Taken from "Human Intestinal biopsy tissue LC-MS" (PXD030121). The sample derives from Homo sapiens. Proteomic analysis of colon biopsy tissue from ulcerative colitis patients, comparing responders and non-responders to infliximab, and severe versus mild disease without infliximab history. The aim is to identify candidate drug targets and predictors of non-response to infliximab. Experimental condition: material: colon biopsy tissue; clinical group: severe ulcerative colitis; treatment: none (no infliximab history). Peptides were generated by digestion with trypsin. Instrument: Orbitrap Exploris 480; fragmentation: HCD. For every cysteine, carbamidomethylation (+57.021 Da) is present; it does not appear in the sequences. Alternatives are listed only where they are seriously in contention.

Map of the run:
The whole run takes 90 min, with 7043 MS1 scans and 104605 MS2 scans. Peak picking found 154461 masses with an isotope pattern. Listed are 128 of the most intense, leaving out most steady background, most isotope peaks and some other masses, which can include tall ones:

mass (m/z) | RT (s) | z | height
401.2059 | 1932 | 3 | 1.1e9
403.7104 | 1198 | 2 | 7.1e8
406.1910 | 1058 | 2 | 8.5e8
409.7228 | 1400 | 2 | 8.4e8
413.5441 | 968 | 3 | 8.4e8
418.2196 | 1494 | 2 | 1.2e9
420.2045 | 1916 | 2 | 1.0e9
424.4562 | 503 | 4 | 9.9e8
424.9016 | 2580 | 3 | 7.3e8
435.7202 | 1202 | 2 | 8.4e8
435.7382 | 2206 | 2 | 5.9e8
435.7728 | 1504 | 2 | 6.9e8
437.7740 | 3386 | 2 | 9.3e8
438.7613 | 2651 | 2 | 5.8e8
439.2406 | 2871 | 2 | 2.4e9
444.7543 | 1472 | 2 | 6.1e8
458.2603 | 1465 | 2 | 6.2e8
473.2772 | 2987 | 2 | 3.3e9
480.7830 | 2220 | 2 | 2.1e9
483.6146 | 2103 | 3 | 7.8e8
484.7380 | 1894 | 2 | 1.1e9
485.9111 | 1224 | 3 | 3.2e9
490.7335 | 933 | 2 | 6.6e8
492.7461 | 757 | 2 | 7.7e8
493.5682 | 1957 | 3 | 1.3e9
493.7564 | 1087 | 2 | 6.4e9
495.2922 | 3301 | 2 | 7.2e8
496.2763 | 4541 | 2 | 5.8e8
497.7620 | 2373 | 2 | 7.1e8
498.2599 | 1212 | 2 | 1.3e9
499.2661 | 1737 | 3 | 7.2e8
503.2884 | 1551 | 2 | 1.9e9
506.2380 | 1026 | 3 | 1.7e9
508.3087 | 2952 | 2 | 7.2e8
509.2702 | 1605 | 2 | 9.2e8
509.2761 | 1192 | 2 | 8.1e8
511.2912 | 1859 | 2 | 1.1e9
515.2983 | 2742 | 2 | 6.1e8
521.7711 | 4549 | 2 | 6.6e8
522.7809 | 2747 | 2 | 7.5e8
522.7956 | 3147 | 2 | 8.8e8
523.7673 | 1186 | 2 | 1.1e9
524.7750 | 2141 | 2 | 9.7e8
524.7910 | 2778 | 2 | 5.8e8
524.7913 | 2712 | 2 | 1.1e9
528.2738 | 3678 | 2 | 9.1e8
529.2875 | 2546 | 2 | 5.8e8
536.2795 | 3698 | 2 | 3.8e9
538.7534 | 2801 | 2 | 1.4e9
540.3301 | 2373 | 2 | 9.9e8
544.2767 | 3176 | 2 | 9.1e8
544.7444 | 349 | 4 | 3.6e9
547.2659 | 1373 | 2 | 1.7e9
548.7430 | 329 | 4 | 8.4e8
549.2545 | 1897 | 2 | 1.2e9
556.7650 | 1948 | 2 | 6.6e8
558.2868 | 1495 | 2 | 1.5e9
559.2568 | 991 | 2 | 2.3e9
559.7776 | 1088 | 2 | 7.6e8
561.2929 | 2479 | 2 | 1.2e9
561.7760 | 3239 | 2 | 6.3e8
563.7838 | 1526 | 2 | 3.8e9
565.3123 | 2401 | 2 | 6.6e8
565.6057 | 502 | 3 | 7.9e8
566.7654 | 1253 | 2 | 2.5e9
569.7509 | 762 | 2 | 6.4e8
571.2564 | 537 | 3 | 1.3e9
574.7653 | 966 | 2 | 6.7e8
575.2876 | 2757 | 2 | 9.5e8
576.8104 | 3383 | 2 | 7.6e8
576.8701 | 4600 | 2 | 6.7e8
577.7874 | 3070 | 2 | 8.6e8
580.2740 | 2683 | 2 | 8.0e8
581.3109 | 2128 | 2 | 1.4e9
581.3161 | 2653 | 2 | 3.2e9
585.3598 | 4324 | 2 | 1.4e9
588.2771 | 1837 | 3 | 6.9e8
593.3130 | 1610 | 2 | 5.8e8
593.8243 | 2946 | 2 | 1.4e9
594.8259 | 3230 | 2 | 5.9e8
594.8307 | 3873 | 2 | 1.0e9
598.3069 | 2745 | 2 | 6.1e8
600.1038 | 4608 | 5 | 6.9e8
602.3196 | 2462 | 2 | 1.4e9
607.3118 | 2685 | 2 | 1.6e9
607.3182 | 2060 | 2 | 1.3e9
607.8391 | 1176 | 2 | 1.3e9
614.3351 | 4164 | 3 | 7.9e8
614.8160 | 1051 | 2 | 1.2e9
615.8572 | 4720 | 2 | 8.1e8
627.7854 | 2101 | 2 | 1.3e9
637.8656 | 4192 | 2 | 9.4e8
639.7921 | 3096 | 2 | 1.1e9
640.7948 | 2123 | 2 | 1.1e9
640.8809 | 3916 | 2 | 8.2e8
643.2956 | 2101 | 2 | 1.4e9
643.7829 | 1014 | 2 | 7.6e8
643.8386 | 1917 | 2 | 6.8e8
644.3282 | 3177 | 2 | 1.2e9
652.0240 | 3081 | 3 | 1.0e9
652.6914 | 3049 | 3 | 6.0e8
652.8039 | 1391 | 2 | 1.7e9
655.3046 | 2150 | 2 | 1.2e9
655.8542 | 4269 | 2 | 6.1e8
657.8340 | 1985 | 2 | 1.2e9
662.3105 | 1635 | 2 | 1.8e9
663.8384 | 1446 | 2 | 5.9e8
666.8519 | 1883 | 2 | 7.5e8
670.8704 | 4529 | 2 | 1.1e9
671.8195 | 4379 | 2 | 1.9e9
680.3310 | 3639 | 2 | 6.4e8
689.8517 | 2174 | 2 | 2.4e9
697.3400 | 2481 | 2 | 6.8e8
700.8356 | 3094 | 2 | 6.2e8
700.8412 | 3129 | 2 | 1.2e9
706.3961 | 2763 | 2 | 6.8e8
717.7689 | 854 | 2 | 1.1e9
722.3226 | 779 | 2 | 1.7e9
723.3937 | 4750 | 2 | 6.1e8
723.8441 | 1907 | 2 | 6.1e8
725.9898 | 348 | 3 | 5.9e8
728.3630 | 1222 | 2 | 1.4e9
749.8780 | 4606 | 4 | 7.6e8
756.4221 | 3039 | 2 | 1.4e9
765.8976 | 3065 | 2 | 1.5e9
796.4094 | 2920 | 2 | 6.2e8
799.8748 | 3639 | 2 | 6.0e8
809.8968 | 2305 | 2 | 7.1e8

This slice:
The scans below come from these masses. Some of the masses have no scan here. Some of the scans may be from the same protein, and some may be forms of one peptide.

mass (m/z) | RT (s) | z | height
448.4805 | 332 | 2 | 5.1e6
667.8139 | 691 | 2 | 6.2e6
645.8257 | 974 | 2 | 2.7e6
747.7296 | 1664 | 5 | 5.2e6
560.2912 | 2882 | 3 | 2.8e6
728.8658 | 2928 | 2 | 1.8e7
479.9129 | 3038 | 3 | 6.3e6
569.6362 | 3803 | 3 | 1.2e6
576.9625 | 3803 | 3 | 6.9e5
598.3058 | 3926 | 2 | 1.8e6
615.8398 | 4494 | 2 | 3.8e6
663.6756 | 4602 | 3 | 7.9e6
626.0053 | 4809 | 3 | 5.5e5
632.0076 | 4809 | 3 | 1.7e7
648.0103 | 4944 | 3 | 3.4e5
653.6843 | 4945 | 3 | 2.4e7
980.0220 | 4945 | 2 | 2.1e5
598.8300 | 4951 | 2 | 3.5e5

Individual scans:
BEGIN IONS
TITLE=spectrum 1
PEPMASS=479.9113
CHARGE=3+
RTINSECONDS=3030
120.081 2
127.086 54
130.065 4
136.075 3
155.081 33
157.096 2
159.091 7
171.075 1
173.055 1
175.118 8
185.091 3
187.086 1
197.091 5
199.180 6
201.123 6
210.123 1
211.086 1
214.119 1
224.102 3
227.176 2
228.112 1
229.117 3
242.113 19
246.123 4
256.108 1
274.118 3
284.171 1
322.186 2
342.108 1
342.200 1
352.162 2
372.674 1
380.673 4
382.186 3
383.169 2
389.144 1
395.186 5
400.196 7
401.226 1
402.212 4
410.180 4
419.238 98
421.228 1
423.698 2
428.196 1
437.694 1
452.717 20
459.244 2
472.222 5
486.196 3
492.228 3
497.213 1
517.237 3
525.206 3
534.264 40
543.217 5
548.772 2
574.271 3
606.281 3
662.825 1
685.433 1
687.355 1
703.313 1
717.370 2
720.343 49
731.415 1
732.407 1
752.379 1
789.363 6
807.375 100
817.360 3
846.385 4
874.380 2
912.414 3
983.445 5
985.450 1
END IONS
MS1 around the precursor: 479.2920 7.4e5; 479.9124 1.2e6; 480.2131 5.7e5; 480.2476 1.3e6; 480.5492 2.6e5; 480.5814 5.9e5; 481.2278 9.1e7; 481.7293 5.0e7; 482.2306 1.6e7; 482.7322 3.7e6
Potential peptides:
1. LLDIACW(diox)IHHK | 40%
Source protein: Cathepsin D (CTSD, P07339), if the peptide is right
Explained peaks: Imm-W (159.091); a2 (199.180); b2 (227.176); y2 (284.171); b3 (342.200); y3 (421.228); y7^2 (492.228); y8^2 (548.772); y9^2 (606.281); y10^2 (662.825); y5 (752.379); y6 (912.414); y7 (983.445)

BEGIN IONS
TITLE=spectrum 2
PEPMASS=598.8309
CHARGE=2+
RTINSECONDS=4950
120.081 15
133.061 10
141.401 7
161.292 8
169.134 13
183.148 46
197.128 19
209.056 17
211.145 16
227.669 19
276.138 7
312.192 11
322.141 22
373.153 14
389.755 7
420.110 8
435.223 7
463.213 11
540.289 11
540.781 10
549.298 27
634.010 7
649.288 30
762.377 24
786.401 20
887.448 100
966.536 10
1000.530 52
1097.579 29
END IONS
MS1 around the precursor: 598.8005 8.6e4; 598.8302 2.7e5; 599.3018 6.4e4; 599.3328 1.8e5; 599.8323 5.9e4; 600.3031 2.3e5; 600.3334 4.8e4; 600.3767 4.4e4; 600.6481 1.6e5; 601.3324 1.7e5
Potential peptides:
1. VPITYLELLN with a sodium ion in place of a proton (+21.982 Da) (unlocalised) | 90%
Source protein: Endophilin-B1 (SH3GLB1, Q9Y371)
Explained peaks: y1 (133.061); a2 (169.134); internal-PI-CO (183.148); b2 (197.128); internal-PI (211.145); internal-PIT (312.192); y6 (786.401); y7 (887.448); y8 (1000.530); y9 (1097.579)

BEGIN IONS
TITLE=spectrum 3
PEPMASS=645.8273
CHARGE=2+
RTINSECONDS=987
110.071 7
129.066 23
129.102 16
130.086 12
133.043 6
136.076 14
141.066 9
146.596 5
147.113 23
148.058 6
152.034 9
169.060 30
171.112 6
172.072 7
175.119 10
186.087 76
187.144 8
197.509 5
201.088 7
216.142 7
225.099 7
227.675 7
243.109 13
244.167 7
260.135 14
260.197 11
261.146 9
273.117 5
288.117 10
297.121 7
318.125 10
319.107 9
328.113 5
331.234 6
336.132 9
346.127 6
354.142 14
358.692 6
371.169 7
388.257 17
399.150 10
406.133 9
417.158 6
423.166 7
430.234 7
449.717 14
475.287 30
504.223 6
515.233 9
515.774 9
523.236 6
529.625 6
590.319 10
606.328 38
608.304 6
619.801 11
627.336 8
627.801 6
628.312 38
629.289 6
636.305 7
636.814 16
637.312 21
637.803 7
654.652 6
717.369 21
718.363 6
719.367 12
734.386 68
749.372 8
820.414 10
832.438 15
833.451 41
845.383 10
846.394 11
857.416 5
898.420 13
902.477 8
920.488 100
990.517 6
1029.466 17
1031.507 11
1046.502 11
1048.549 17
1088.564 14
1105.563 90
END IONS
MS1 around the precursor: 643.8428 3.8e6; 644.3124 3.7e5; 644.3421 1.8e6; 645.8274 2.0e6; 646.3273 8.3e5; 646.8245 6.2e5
Potential peptides:
1. GQGQSVQMSGAIK | 99%
Source protein: TBC1 domain family member 5 (TBC1D5, Q92609)
Explained peaks: internal-GA (129.066); y1-H2O (129.102); y1-NH3 (130.086); y1 (147.113); b2-NH3 (169.060); b2 (186.087); b3-H2O (225.099); b3 (243.109); y2 (260.197); y3 (331.234); b4-NH3 (354.142); y7-H2O^2 (358.692); b4 (371.169); y4 (388.257); y5 (475.287); y10-H2O^2 (515.774); y6 (606.328); y12-H2O^2 (608.304); precursor-H2O^2 (636.814); precursor-NH3^2 (637.312); y7-NH3 (717.369); y7 (734.386); y8 (833.451); y9-H2O (902.477); y9 (920.488); y10-NH3 (1031.507); y10 (1048.549); y11 (1105.563)

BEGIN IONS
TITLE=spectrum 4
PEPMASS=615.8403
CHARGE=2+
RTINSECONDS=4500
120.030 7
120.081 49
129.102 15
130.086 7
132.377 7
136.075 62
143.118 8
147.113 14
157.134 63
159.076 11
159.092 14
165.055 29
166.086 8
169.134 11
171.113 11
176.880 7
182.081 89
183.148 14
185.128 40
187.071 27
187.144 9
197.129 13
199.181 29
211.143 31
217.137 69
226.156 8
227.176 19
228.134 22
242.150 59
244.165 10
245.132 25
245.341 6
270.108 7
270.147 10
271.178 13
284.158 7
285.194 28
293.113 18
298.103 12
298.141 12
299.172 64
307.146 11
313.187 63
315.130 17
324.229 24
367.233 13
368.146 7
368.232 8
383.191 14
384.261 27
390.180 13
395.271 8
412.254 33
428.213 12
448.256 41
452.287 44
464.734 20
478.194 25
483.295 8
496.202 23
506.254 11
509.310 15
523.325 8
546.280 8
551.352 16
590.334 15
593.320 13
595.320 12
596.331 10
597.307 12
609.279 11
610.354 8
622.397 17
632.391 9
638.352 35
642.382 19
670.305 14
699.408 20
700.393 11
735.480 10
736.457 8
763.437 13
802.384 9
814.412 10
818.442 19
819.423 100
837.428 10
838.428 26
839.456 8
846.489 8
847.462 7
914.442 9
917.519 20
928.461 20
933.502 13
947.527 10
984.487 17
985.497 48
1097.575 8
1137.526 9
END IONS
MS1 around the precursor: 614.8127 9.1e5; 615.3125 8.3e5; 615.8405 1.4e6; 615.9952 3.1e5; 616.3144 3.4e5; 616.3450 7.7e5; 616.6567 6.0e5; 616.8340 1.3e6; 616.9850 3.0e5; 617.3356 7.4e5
Potential peptides:
1. AIGAVPLIQGEY | 99%
Source protein: Cathepsin D (CTSD, P07339)
Explained peaks: Imm-Y (136.075); a2 (157.134); y1 (182.081); b2 (185.128); internal-GAV (228.134); b3 (242.150); a4 (285.194); y2-H2O (293.113); internal-IQG (299.172); b4 (313.187); internal-QGE (315.130); internal-PLI (324.229); y3 (368.146); a5 (384.261); b5 (412.254); internal-IQGE (428.213); internal-PLIQ (452.287); y4-H2O (478.194); y4 (496.202); b6 (509.310); y5 (609.279); b7 (622.397); internal-PLIQGE (638.352); b8 (735.480); y7-NH3 (802.384); y7 (819.423)

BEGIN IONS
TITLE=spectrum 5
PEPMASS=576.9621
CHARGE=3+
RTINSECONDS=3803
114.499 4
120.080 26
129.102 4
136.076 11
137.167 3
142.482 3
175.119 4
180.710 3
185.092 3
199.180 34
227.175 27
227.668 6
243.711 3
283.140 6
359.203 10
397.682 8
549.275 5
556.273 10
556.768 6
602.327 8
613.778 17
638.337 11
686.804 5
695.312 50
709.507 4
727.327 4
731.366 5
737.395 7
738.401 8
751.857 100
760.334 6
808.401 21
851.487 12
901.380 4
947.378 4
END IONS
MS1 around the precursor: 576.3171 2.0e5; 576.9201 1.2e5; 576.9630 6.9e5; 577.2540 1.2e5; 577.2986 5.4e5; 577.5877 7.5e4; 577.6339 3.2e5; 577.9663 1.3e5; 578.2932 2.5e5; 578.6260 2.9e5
Potential peptides:
1. LLIYDASSLESGVPSR plus a sodium ion in place of a proton (+21.982 Da), site not determined | 90%
Source protein: Immunoglobulin kappa variable 1D-13 (IGKV1D-13, A0A0B4J2D9)
Explained peaks: Imm-Y (136.076); y1 (175.119); internal-PS (185.092); a2 (199.180); b2 (227.175); y3 (359.203); y11^2 (556.273); y6 (602.327); y12^2 (613.778); y13-NH3^2 (686.804); y13^2 (695.312); y14^2 (751.857); y15^2 (808.401)

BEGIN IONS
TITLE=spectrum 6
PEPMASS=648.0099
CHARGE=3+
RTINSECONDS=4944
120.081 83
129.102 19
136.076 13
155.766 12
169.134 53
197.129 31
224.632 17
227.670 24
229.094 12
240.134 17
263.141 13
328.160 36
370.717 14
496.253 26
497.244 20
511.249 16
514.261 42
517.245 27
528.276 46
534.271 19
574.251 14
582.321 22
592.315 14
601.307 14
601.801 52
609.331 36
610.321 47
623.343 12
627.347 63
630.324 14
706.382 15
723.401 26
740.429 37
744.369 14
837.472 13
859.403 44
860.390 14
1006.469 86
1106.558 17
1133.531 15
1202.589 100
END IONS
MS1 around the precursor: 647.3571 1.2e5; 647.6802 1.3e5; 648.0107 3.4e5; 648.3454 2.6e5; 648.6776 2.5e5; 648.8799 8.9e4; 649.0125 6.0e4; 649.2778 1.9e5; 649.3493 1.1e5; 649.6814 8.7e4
Potential peptides:
1. ISVNNVLPVFDNLMQQ(-nh3)K | 60%
2. ISVNNVLPVFDNLMQ(-nh3)QK | 5%
Positional isomers that this scan does not fully resolve.
Source protein: Cathepsin D (CTSD, P07339), if the peptide is right
Explained peaks, taking the likeliest candidate: Imm-F (120.081); y1-H2O (129.102); internal-PV-CO (169.134); internal-PV (197.129); internal-NN (229.094); y2-H2O (240.134); internal-VNN (328.160); b5-NH3 (511.249); y4 (517.245); b5 (528.276); y10^2 (601.801); b6-H2O (609.331); b6-NH3 (610.321); b6 (627.347); y5 (630.324); b7-NH3 (723.401); b7 (740.429); y6 (744.369); b8 (837.472); y7 (859.403); y8 (1006.469); y10 (1202.589)

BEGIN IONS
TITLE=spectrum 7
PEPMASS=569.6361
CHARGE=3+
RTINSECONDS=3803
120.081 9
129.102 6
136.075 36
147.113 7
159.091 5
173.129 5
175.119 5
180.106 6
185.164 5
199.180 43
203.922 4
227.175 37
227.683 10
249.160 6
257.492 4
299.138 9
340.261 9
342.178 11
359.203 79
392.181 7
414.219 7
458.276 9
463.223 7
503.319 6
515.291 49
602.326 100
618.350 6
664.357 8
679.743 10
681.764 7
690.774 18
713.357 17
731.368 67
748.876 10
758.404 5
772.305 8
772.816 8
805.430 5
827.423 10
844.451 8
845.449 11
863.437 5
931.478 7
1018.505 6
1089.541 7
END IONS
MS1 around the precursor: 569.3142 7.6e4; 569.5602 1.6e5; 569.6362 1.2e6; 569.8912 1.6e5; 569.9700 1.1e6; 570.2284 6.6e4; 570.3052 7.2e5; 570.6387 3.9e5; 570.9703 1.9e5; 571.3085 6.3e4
Relative to scan 5, the neutral mass is about 21.98 Da lighter. Shared peaks include scan 5's b2, y1, y3 and y6.
Potential peptides:
1. LLIYDASSLESGVPSR | 99%
Source protein: Immunoglobulin kappa variable 1D-13 (IGKV1D-13, A0A0B4J2D9)
Explained peaks: Imm-Y (136.075); y1 (175.119); y3^2 (180.106); a2 (199.180); b2 (227.175); b3 (340.261); y3-NH3 (342.178); y3 (359.203); internal-IYD (392.181); y8-NH3^2 (414.219); y4 (458.276); b4 (503.319); y5 (515.291); y6 (602.326); b5 (618.350); y7-H2O (713.357); y7 (731.368); b7-H2O (758.404); y8-NH3 (827.423); y8 (844.451); b8-H2O (845.449); b8 (863.437); y9 (931.478); y10 (1018.505); y11 (1089.541)

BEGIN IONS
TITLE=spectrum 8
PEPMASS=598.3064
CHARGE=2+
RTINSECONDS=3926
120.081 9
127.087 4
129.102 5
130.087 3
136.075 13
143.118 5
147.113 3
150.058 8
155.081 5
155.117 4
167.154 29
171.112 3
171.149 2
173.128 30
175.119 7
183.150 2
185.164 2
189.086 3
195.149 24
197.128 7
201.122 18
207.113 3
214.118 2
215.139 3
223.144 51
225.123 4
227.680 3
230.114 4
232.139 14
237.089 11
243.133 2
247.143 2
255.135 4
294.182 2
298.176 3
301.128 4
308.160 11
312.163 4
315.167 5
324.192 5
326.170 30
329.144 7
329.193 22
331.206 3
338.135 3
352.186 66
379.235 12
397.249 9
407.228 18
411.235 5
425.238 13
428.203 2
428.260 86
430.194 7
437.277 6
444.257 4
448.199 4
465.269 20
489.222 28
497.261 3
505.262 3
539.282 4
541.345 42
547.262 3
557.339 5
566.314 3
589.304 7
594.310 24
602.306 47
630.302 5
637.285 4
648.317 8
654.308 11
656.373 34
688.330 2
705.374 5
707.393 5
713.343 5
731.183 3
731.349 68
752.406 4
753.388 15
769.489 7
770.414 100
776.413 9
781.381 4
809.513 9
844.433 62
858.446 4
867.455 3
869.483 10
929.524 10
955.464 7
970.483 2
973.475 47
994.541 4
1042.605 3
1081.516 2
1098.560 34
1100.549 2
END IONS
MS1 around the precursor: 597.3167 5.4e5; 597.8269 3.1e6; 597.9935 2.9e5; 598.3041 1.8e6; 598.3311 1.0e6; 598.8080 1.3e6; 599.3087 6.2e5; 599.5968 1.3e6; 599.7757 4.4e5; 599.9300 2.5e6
Potential peptides: no peptide assigned

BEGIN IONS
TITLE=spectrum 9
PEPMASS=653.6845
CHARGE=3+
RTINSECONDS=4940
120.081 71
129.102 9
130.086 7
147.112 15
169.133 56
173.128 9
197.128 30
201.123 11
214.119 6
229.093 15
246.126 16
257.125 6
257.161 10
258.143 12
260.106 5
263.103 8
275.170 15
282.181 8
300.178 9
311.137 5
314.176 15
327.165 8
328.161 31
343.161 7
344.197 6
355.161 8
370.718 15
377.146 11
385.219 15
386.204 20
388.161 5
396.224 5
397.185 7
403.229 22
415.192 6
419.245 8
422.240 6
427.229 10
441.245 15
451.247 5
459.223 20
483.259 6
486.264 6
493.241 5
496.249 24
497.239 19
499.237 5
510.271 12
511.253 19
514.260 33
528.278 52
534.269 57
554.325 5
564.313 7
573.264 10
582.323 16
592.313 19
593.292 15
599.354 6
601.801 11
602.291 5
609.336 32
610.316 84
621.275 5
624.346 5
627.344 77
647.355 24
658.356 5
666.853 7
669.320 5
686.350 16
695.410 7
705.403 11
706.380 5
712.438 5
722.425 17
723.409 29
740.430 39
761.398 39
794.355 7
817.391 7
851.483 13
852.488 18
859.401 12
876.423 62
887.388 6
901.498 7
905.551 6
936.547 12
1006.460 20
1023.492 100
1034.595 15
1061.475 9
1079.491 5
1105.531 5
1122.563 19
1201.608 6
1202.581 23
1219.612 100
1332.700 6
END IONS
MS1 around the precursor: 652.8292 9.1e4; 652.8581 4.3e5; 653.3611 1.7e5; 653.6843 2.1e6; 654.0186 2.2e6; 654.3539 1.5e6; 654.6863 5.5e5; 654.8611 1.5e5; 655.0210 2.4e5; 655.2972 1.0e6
Potential peptides:
1. ISVNNVLPVFDNLMQQK | 99%
Source protein: Cathepsin D (CTSD, P07339)
Explained peaks: Imm-F (120.081); y1-H2O (129.102); y1-NH3 (130.086); y1 (147.112); internal-PV-CO (169.133); a2 (173.128); internal-PV (197.128); b2 (201.123); internal-VN (214.119); internal-NN (229.093); internal-QQ (257.125); y2-H2O (257.161); y2-NH3 (258.143); internal-MQ (260.106); internal-FD (263.103); y2 (275.170); b3-H2O (282.181); internal-VNN (328.161); internal-DNL (343.161); internal-PVF (344.197); internal-FDN (377.146); y3-H2O (385.219); y3-NH3 (386.204); internal-MQQ (388.161); b4-H2O (396.224); y3 (403.229); internal-SVNN (415.192); internal-VNNV (427.229); internal-NNVL (441.245); internal-PVFD (459.223); b5-H2O (510.271); b5-NH3 (511.253); b5 (528.278); y4 (534.269); internal-PVFDN (573.264); a6 (599.354); y10-NH3^2 (601.801); b6-H2O (609.336); y10^2 (610.316); b6 (627.344); y5 (647.355); y11^2 (666.853); internal-PVFDNL (686.350); a7 (712.438); b7-H2O (722.425); b7-NH3 (723.409); b7 (740.430); y6 (761.398); y7-NH3 (859.401); y7 (876.423); b9 (936.547); y8-NH3 (1006.460); y8 (1023.492); y9-NH3 (1105.531); y9 (1122.563); y10-H2O (1201.608); y10-NH3 (1202.581); y10 (1219.612); y11 (1332.700)

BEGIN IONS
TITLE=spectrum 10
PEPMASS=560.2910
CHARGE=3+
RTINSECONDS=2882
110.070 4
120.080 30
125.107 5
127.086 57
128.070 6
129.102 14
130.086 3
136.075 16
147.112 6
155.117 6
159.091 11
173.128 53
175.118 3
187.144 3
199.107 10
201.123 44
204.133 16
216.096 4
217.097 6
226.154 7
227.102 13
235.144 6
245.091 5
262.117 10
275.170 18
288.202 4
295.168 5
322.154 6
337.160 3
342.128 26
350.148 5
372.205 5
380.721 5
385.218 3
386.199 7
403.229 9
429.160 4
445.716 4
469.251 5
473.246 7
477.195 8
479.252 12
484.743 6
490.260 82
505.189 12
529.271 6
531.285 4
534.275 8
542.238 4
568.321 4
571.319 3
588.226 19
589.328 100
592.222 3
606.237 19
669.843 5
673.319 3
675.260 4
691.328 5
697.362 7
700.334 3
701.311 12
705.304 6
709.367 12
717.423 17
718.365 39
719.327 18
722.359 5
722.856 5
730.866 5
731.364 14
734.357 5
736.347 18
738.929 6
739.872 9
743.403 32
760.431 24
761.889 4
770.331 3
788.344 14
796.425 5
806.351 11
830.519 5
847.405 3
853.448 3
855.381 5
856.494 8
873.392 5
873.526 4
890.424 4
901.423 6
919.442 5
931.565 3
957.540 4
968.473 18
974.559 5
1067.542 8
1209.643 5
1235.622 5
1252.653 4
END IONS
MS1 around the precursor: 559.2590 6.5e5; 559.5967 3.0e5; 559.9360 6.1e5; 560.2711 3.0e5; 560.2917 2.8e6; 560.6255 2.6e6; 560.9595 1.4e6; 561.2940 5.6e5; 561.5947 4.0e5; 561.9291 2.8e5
Potential peptides:
1. LSPEDYTLK(carb)VSQAGK | 90%
Source protein: Cathepsin D (CTSD, P07339)
Explained peaks: y1-H2O (129.102); y1-NH3 (130.086); Imm-Y (136.075); y1 (147.112); a2 (173.128); internal-PE-CO (199.107); b2 (201.123); y2 (204.133); internal-SQ (216.096); internal-PE (227.102); y3 (275.170); y6^2 (295.168); internal-PED (342.128); y7-NH3^2 (372.205); y7^2 (380.721); y4-H2O (385.218); y4-NH3 (386.199); y4 (403.229); internal-SPED (429.160); y5 (490.260); internal-PEDY (505.189); b5 (542.238); y6-H2O (571.319); y6 (589.328); internal-PEDYT (606.237); b6 (705.304); internal-PEDYTL (719.327); y13-H2O^2 (730.866); y13-NH3^2 (731.364); y13^2 (739.872); y7-NH3 (743.403); y7 (760.431); b7-H2O (788.344); b7 (806.351); y8-NH3 (856.494); b8-H2O (901.423); b8 (919.442); y9-NH3 (957.540); y9 (974.559); y11-NH3 (1235.622); y11 (1252.653)

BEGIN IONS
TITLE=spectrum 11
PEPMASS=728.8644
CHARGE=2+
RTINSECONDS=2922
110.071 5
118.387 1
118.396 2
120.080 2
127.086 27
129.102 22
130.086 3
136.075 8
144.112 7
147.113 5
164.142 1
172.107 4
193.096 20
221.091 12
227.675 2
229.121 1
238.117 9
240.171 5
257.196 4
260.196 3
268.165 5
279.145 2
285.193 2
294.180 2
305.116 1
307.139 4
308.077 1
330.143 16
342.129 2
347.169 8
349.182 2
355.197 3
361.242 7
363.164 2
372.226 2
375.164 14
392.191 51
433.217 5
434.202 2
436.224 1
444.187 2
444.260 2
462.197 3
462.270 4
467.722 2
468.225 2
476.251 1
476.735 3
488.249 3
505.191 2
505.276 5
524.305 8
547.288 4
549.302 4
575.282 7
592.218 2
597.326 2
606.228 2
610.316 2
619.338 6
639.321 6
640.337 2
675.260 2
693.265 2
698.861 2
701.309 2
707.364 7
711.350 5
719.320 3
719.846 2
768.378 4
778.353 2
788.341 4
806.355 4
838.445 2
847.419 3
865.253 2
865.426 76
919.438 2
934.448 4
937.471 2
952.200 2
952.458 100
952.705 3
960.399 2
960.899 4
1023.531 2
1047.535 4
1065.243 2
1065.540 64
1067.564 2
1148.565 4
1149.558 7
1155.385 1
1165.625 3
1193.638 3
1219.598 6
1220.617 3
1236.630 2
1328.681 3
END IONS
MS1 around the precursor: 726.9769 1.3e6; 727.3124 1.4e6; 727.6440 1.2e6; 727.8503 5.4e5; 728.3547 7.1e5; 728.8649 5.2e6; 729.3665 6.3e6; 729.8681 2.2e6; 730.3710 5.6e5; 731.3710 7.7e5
Potential peptides:
1. GYK(carb)LSPEDYTLK | 90%
Source protein: Cathepsin D (CTSD, P07339)
Explained peaks: y1-H2O (129.102); y1-NH3 (130.086); Imm-Y (136.075); y1 (147.113); a2 (193.096); b2 (221.091); internal-K(carb)L-CO (257.196); y2 (260.196); internal-K(carb)L (285.193); internal-PED (342.129); y3 (361.242); b3-NH3 (375.164); b3 (392.191); y7^2 (433.217); y8^2 (476.735); b4-NH3 (488.249); internal-PEDY (505.191); b4 (505.276); y4 (524.305); b5-NH3 (575.282); y10-NH3^2 (610.316); internal-PEDYTL (719.320); y6 (768.378); y7-H2O (847.419); y7 (865.426); y8-H2O (934.448); y8 (952.458); y9-H2O (1047.535); y9 (1065.540); y10 (1236.630)

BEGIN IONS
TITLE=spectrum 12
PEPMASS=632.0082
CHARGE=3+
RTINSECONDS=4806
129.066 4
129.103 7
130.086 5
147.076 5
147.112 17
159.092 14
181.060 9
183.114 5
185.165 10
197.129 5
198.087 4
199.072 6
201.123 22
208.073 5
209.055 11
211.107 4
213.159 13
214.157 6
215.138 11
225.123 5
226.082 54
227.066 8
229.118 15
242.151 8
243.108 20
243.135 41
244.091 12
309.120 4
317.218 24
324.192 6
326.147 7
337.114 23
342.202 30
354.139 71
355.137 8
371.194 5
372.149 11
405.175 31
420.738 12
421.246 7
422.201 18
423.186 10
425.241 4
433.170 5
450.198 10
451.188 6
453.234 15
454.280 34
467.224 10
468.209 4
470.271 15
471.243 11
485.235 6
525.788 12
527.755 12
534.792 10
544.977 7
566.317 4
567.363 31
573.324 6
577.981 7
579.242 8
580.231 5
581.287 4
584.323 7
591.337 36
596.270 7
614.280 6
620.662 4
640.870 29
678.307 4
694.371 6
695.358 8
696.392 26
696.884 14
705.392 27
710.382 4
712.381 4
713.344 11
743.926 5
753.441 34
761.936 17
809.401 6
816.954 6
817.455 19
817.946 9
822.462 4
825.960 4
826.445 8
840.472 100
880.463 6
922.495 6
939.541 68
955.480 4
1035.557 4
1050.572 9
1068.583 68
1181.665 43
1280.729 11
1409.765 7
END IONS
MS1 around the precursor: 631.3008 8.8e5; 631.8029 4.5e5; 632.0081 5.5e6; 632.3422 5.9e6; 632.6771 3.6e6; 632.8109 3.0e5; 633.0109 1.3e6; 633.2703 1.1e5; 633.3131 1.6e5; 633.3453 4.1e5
Potential peptides:
1. ENQLEVLEVSWLHGLK | 99%
Source protein: Leucine-rich alpha-2-glycoprotein (LRG1, P02750)
Explained peaks: y1-H2O (129.103); y1-NH3 (130.086); y1 (147.112); Imm-W (159.092); internal-VL-CO (185.165); internal-EV-CO (201.123); internal-EV-H2O (211.107); internal-VL (213.159); internal-QL-CO (214.157); internal-LE-CO (215.138); internal-LE-H2O (225.123); b2-H2O (226.082); b2-NH3 (227.066); internal-EV (229.118); internal-QL (242.151); internal-NQ (243.108); internal-LE (243.135); b2 (244.091); y3 (317.218); internal-LEV-H2O (324.192); internal-LEV (342.202); b3-H2O (354.139); internal-QLE (371.194); b3 (372.149); y7^2 (420.738); y4 (454.280); b4-H2O (467.224); b4-NH3 (468.209); y8^2 (470.271); internal-EVLE (471.243); b4 (485.235); y9-H2O^2 (525.788); y9^2 (534.792); y5 (567.363); y10^2 (591.337); b5-H2O (596.270); b5 (614.280); y11^2 (640.870); y12-H2O^2 (696.392); y12-NH3^2 (696.884); y12^2 (705.392); b6 (713.344); y6 (753.441); y13^2 (761.936); b7-NH3 (809.401); y14-H2O^2 (816.954); y14-NH3^2 (817.455); y7-H2O (822.462); y14^2 (825.960); y7 (840.472); y8 (939.541); b8 (955.480); y9-H2O (1050.572); y9 (1068.583); y10 (1181.665); y11 (1280.729); y12 (1409.765)

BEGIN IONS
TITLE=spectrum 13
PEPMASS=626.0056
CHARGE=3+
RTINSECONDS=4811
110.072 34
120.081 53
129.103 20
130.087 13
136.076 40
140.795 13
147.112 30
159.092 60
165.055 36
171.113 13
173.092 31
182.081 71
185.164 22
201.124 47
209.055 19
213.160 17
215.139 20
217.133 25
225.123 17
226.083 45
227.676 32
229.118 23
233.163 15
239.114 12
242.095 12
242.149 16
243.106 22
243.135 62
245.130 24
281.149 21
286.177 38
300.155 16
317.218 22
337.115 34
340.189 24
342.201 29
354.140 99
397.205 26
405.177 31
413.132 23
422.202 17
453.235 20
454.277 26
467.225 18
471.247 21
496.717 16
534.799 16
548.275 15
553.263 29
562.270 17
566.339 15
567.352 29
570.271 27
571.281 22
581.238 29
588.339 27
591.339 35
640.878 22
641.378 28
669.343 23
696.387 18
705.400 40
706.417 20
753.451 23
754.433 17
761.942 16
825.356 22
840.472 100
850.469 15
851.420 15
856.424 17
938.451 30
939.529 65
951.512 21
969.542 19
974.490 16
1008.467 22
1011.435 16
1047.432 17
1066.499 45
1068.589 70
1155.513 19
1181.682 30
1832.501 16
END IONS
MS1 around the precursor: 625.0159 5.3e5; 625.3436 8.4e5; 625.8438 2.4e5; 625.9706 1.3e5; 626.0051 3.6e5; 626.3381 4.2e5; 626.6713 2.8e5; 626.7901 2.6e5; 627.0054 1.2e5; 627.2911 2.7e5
Against scan 12, the neutral mass is about 18.01 Da lighter. The peaks in common include that scan's y8, y9, y9^2, y10, y10^2, y11^2, y12^2 and y13^2. Shifted by that mass: that scan's b2 to 226.083, b3 to 354.140, b4 to 467.225.
Potential peptides:
1. (pyro)-ENQLEVLEVSWLHGLK | 75%
Source protein: Leucine-rich alpha-2-glycoprotein (LRG1, P02750), if the peptide is right
Explained peaks: Imm-H (110.072); y1-H2O (129.103); y1-NH3 (130.087); y1 (147.112); Imm-W (159.092); b2-NH3 (209.055); b2 (226.083); y3 (317.218); b3-NH3 (337.115); internal-LEV (342.201); b3 (354.140); y4 (454.277); b4 (467.225); internal-EVLE (471.247); y9^2 (534.799); y5 (567.352); y10^2 (591.339); y11^2 (640.878); y11^2 iso1 (641.378); y12-H2O^2 (696.387); y12^2 (705.400); y6 (753.451); y13^2 (761.942); y7 (840.472); y8 (939.529); y9 (1068.589); y10 (1181.682)

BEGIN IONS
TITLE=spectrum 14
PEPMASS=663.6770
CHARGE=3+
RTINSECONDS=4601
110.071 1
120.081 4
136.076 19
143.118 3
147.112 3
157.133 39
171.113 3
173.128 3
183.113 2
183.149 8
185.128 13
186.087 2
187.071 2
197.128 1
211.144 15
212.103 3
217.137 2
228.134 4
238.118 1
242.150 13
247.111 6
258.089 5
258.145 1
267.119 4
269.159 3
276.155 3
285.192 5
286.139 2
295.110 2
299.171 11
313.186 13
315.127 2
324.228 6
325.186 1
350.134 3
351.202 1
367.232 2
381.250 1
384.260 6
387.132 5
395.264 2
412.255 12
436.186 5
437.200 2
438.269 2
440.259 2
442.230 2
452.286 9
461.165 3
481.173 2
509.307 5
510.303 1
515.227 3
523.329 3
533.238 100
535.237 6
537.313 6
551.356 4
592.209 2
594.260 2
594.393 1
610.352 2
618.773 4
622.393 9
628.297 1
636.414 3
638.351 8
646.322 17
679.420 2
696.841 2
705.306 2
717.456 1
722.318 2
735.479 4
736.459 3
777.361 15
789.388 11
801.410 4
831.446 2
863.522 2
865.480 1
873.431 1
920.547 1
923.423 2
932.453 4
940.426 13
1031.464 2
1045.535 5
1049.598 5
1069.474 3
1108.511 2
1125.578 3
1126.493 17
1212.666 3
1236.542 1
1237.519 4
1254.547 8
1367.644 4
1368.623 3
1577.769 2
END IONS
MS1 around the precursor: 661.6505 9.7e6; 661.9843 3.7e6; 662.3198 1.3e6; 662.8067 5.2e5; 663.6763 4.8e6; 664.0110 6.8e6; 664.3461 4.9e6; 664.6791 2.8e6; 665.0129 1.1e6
Against scan 4, the neutral mass is about 758.34 Da heavier. Recurring here: that scan's b2, b3, b4, b5, b6, b7 and b8. Shifted by that mass: that scan's y1 to 940.426 (y7 here), y3 to 1126.493 (y9 here), y4 to 1254.547 (y10 here), y5 to 1367.644 (y11 here), y7 to 1577.769 (y13 here).
Potential peptides:
1. AIGAVPLIQGEYMIPCEK | 99%
Source protein: Cathepsin D (CTSD, P07339)
Explained peaks: Imm-Y (136.076); internal-IG-CO (143.118); y1 (147.112); a2 (157.133); internal-IG (171.113); internal-PL-CO (183.149); b2 (185.128); internal-QG (186.087); internal-GE (187.071); internal-VP (197.128); internal-PL (211.144); internal-GAV (228.134); b3 (242.150); internal-PC (258.089); y2-H2O (258.145); y4^2 (267.119); y2 (276.155); a4 (285.192); internal-YM (295.110); internal-IQG (299.171); b4 (313.186); internal-QGE (315.127); internal-PLI (324.228); internal-GAVP (325.186); internal-GEY (350.134); internal-AVPL (381.250); a5 (384.260); internal-PCE (387.132); b5 (412.255); y3 (436.186); internal-PLIQ (452.286); internal-GEYM (481.173); b6 (509.307); y4-H2O (515.227); y4 (533.238); y8^2 (535.237); a7 (594.393); y10-H2O^2 (618.773); b7 (622.393); internal-PLIQGE (638.351); y5 (646.322); b8 (735.479); y6 (777.361); y13^2 (789.388); b10 (920.547); y7 (940.426); b11 (1049.598); y8 (1069.474); y9 (1126.493); b12 (1212.666); y10-H2O (1236.542); y10-NH3 (1237.519); y10 (1254.547); y11 (1367.644); y13 (1577.769)

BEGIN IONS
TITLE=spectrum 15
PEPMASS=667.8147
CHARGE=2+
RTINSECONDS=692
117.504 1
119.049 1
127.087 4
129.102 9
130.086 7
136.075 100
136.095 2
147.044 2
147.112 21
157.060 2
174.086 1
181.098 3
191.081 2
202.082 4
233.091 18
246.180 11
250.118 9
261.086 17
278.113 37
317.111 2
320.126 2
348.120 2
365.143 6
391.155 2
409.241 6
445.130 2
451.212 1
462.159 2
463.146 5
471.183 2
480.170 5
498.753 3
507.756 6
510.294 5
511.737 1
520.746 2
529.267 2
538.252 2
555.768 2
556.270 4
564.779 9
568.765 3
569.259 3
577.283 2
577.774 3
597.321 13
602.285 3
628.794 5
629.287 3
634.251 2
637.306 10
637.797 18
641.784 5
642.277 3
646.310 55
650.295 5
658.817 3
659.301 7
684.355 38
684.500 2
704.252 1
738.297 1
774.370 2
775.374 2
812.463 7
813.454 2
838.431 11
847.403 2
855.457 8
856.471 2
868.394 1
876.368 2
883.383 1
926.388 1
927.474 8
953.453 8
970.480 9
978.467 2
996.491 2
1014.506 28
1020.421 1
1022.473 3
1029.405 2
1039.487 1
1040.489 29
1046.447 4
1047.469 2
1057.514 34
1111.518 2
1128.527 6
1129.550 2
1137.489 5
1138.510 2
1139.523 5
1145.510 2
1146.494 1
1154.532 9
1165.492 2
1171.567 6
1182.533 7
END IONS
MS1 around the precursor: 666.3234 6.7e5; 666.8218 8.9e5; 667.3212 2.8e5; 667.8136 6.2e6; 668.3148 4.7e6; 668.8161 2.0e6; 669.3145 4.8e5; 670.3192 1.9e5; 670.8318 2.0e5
Potential peptides:
1. YNSDK(carb)SSTYVK | 90%
Source protein: Cathepsin D (CTSD, P07339)
Explained peaks: y1-H2O (129.102); y1-NH3 (130.086); Imm-Y (136.075); y1 (147.112); internal-NS-CO (174.086); internal-NS (202.082); y2 (246.180); a2 (250.118); b2-NH3 (261.086); b2 (278.113); internal-NSD (317.111); b3-NH3 (348.120); b3 (365.143); y3 (409.241); b4-H2O (462.159); b4-NH3 (463.146); b4 (480.170); y4 (510.294); y9-NH3^2 (520.746); y9^2 (529.267); y10-H2O^2 (577.283); y10-NH3^2 (577.774); y5 (597.321); b5-NH3 (634.251); precursor-H2O^2 (658.817); precursor-NH3^2 (659.301); y6 (684.355); b6 (738.297); y7-NH3 (838.431); y7 (855.457); b8 (926.388); y8-NH3 (953.453); y8 (970.480); y9-H2O (1039.487); y9-NH3 (1040.489); y9 (1057.514); y10-NH3 (1154.532); y10 (1171.567)

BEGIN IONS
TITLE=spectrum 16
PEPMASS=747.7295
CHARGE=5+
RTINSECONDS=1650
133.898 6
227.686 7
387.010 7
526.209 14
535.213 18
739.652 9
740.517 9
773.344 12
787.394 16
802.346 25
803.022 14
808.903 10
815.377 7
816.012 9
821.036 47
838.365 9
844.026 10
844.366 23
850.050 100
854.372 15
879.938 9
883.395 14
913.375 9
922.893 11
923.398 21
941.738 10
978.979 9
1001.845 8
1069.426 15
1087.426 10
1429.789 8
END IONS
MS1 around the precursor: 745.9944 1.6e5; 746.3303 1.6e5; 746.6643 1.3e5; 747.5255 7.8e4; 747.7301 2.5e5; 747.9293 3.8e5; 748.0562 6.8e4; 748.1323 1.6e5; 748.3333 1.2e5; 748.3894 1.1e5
Potential peptides: unassigned

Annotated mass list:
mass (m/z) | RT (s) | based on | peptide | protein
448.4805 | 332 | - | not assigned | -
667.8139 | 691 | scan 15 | YNSDK(carb)SSTYVK | CTSD
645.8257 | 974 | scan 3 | GQGQSVQMSGAIK | TBC1D5
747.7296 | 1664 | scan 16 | not assigned | -
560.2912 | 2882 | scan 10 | LSPEDYTLK(carb)VSQAGK | CTSD
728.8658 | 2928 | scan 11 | GYK(carb)LSPEDYTLK | CTSD
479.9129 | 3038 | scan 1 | LLDIACW(diox)IHHK (only a guess) | CTSD, if the peptide is right
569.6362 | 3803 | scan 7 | LLIYDASSLESGVPSR | IGKV1D-13
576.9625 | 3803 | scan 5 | LLIYDASSLESGVPSR with a sodium ion in place of a proton (+21.982 Da); the site is not settled | IGKV1D-13
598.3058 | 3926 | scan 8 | not assigned | -
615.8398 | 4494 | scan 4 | AIGAVPLIQGEY | CTSD
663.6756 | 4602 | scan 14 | AIGAVPLIQGEYMIPCEK | CTSD
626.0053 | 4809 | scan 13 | (pyro)-ENQLEVLEVSWLHGLK (uncertain) | LRG1, if the peptide is right
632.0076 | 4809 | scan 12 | ENQLEVLEVSWLHGLK | LRG1
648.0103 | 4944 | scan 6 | ISVNNVLPVFDNLMQQ(-nh3)K (uncertain) | CTSD, if the peptide is right
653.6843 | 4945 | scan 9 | ISVNNVLPVFDNLMQQK | CTSD
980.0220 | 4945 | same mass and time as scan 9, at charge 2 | ISVNNVLPVFDNLMQQK | CTSD
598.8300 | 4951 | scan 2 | VPITYLELLN with a sodium ion in place of a proton (+21.982 Da) (unlocalised) | SH3GLB1

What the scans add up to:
- Scans 4, 9, 10, 11, 14 and 15: 6 peptides of Cathepsin D (CTSD, P07339). These scans cover residues 123-133, 206-222, 314-331 and 346-363 of its 412 residues. Scans 1 and 6 may belong here too.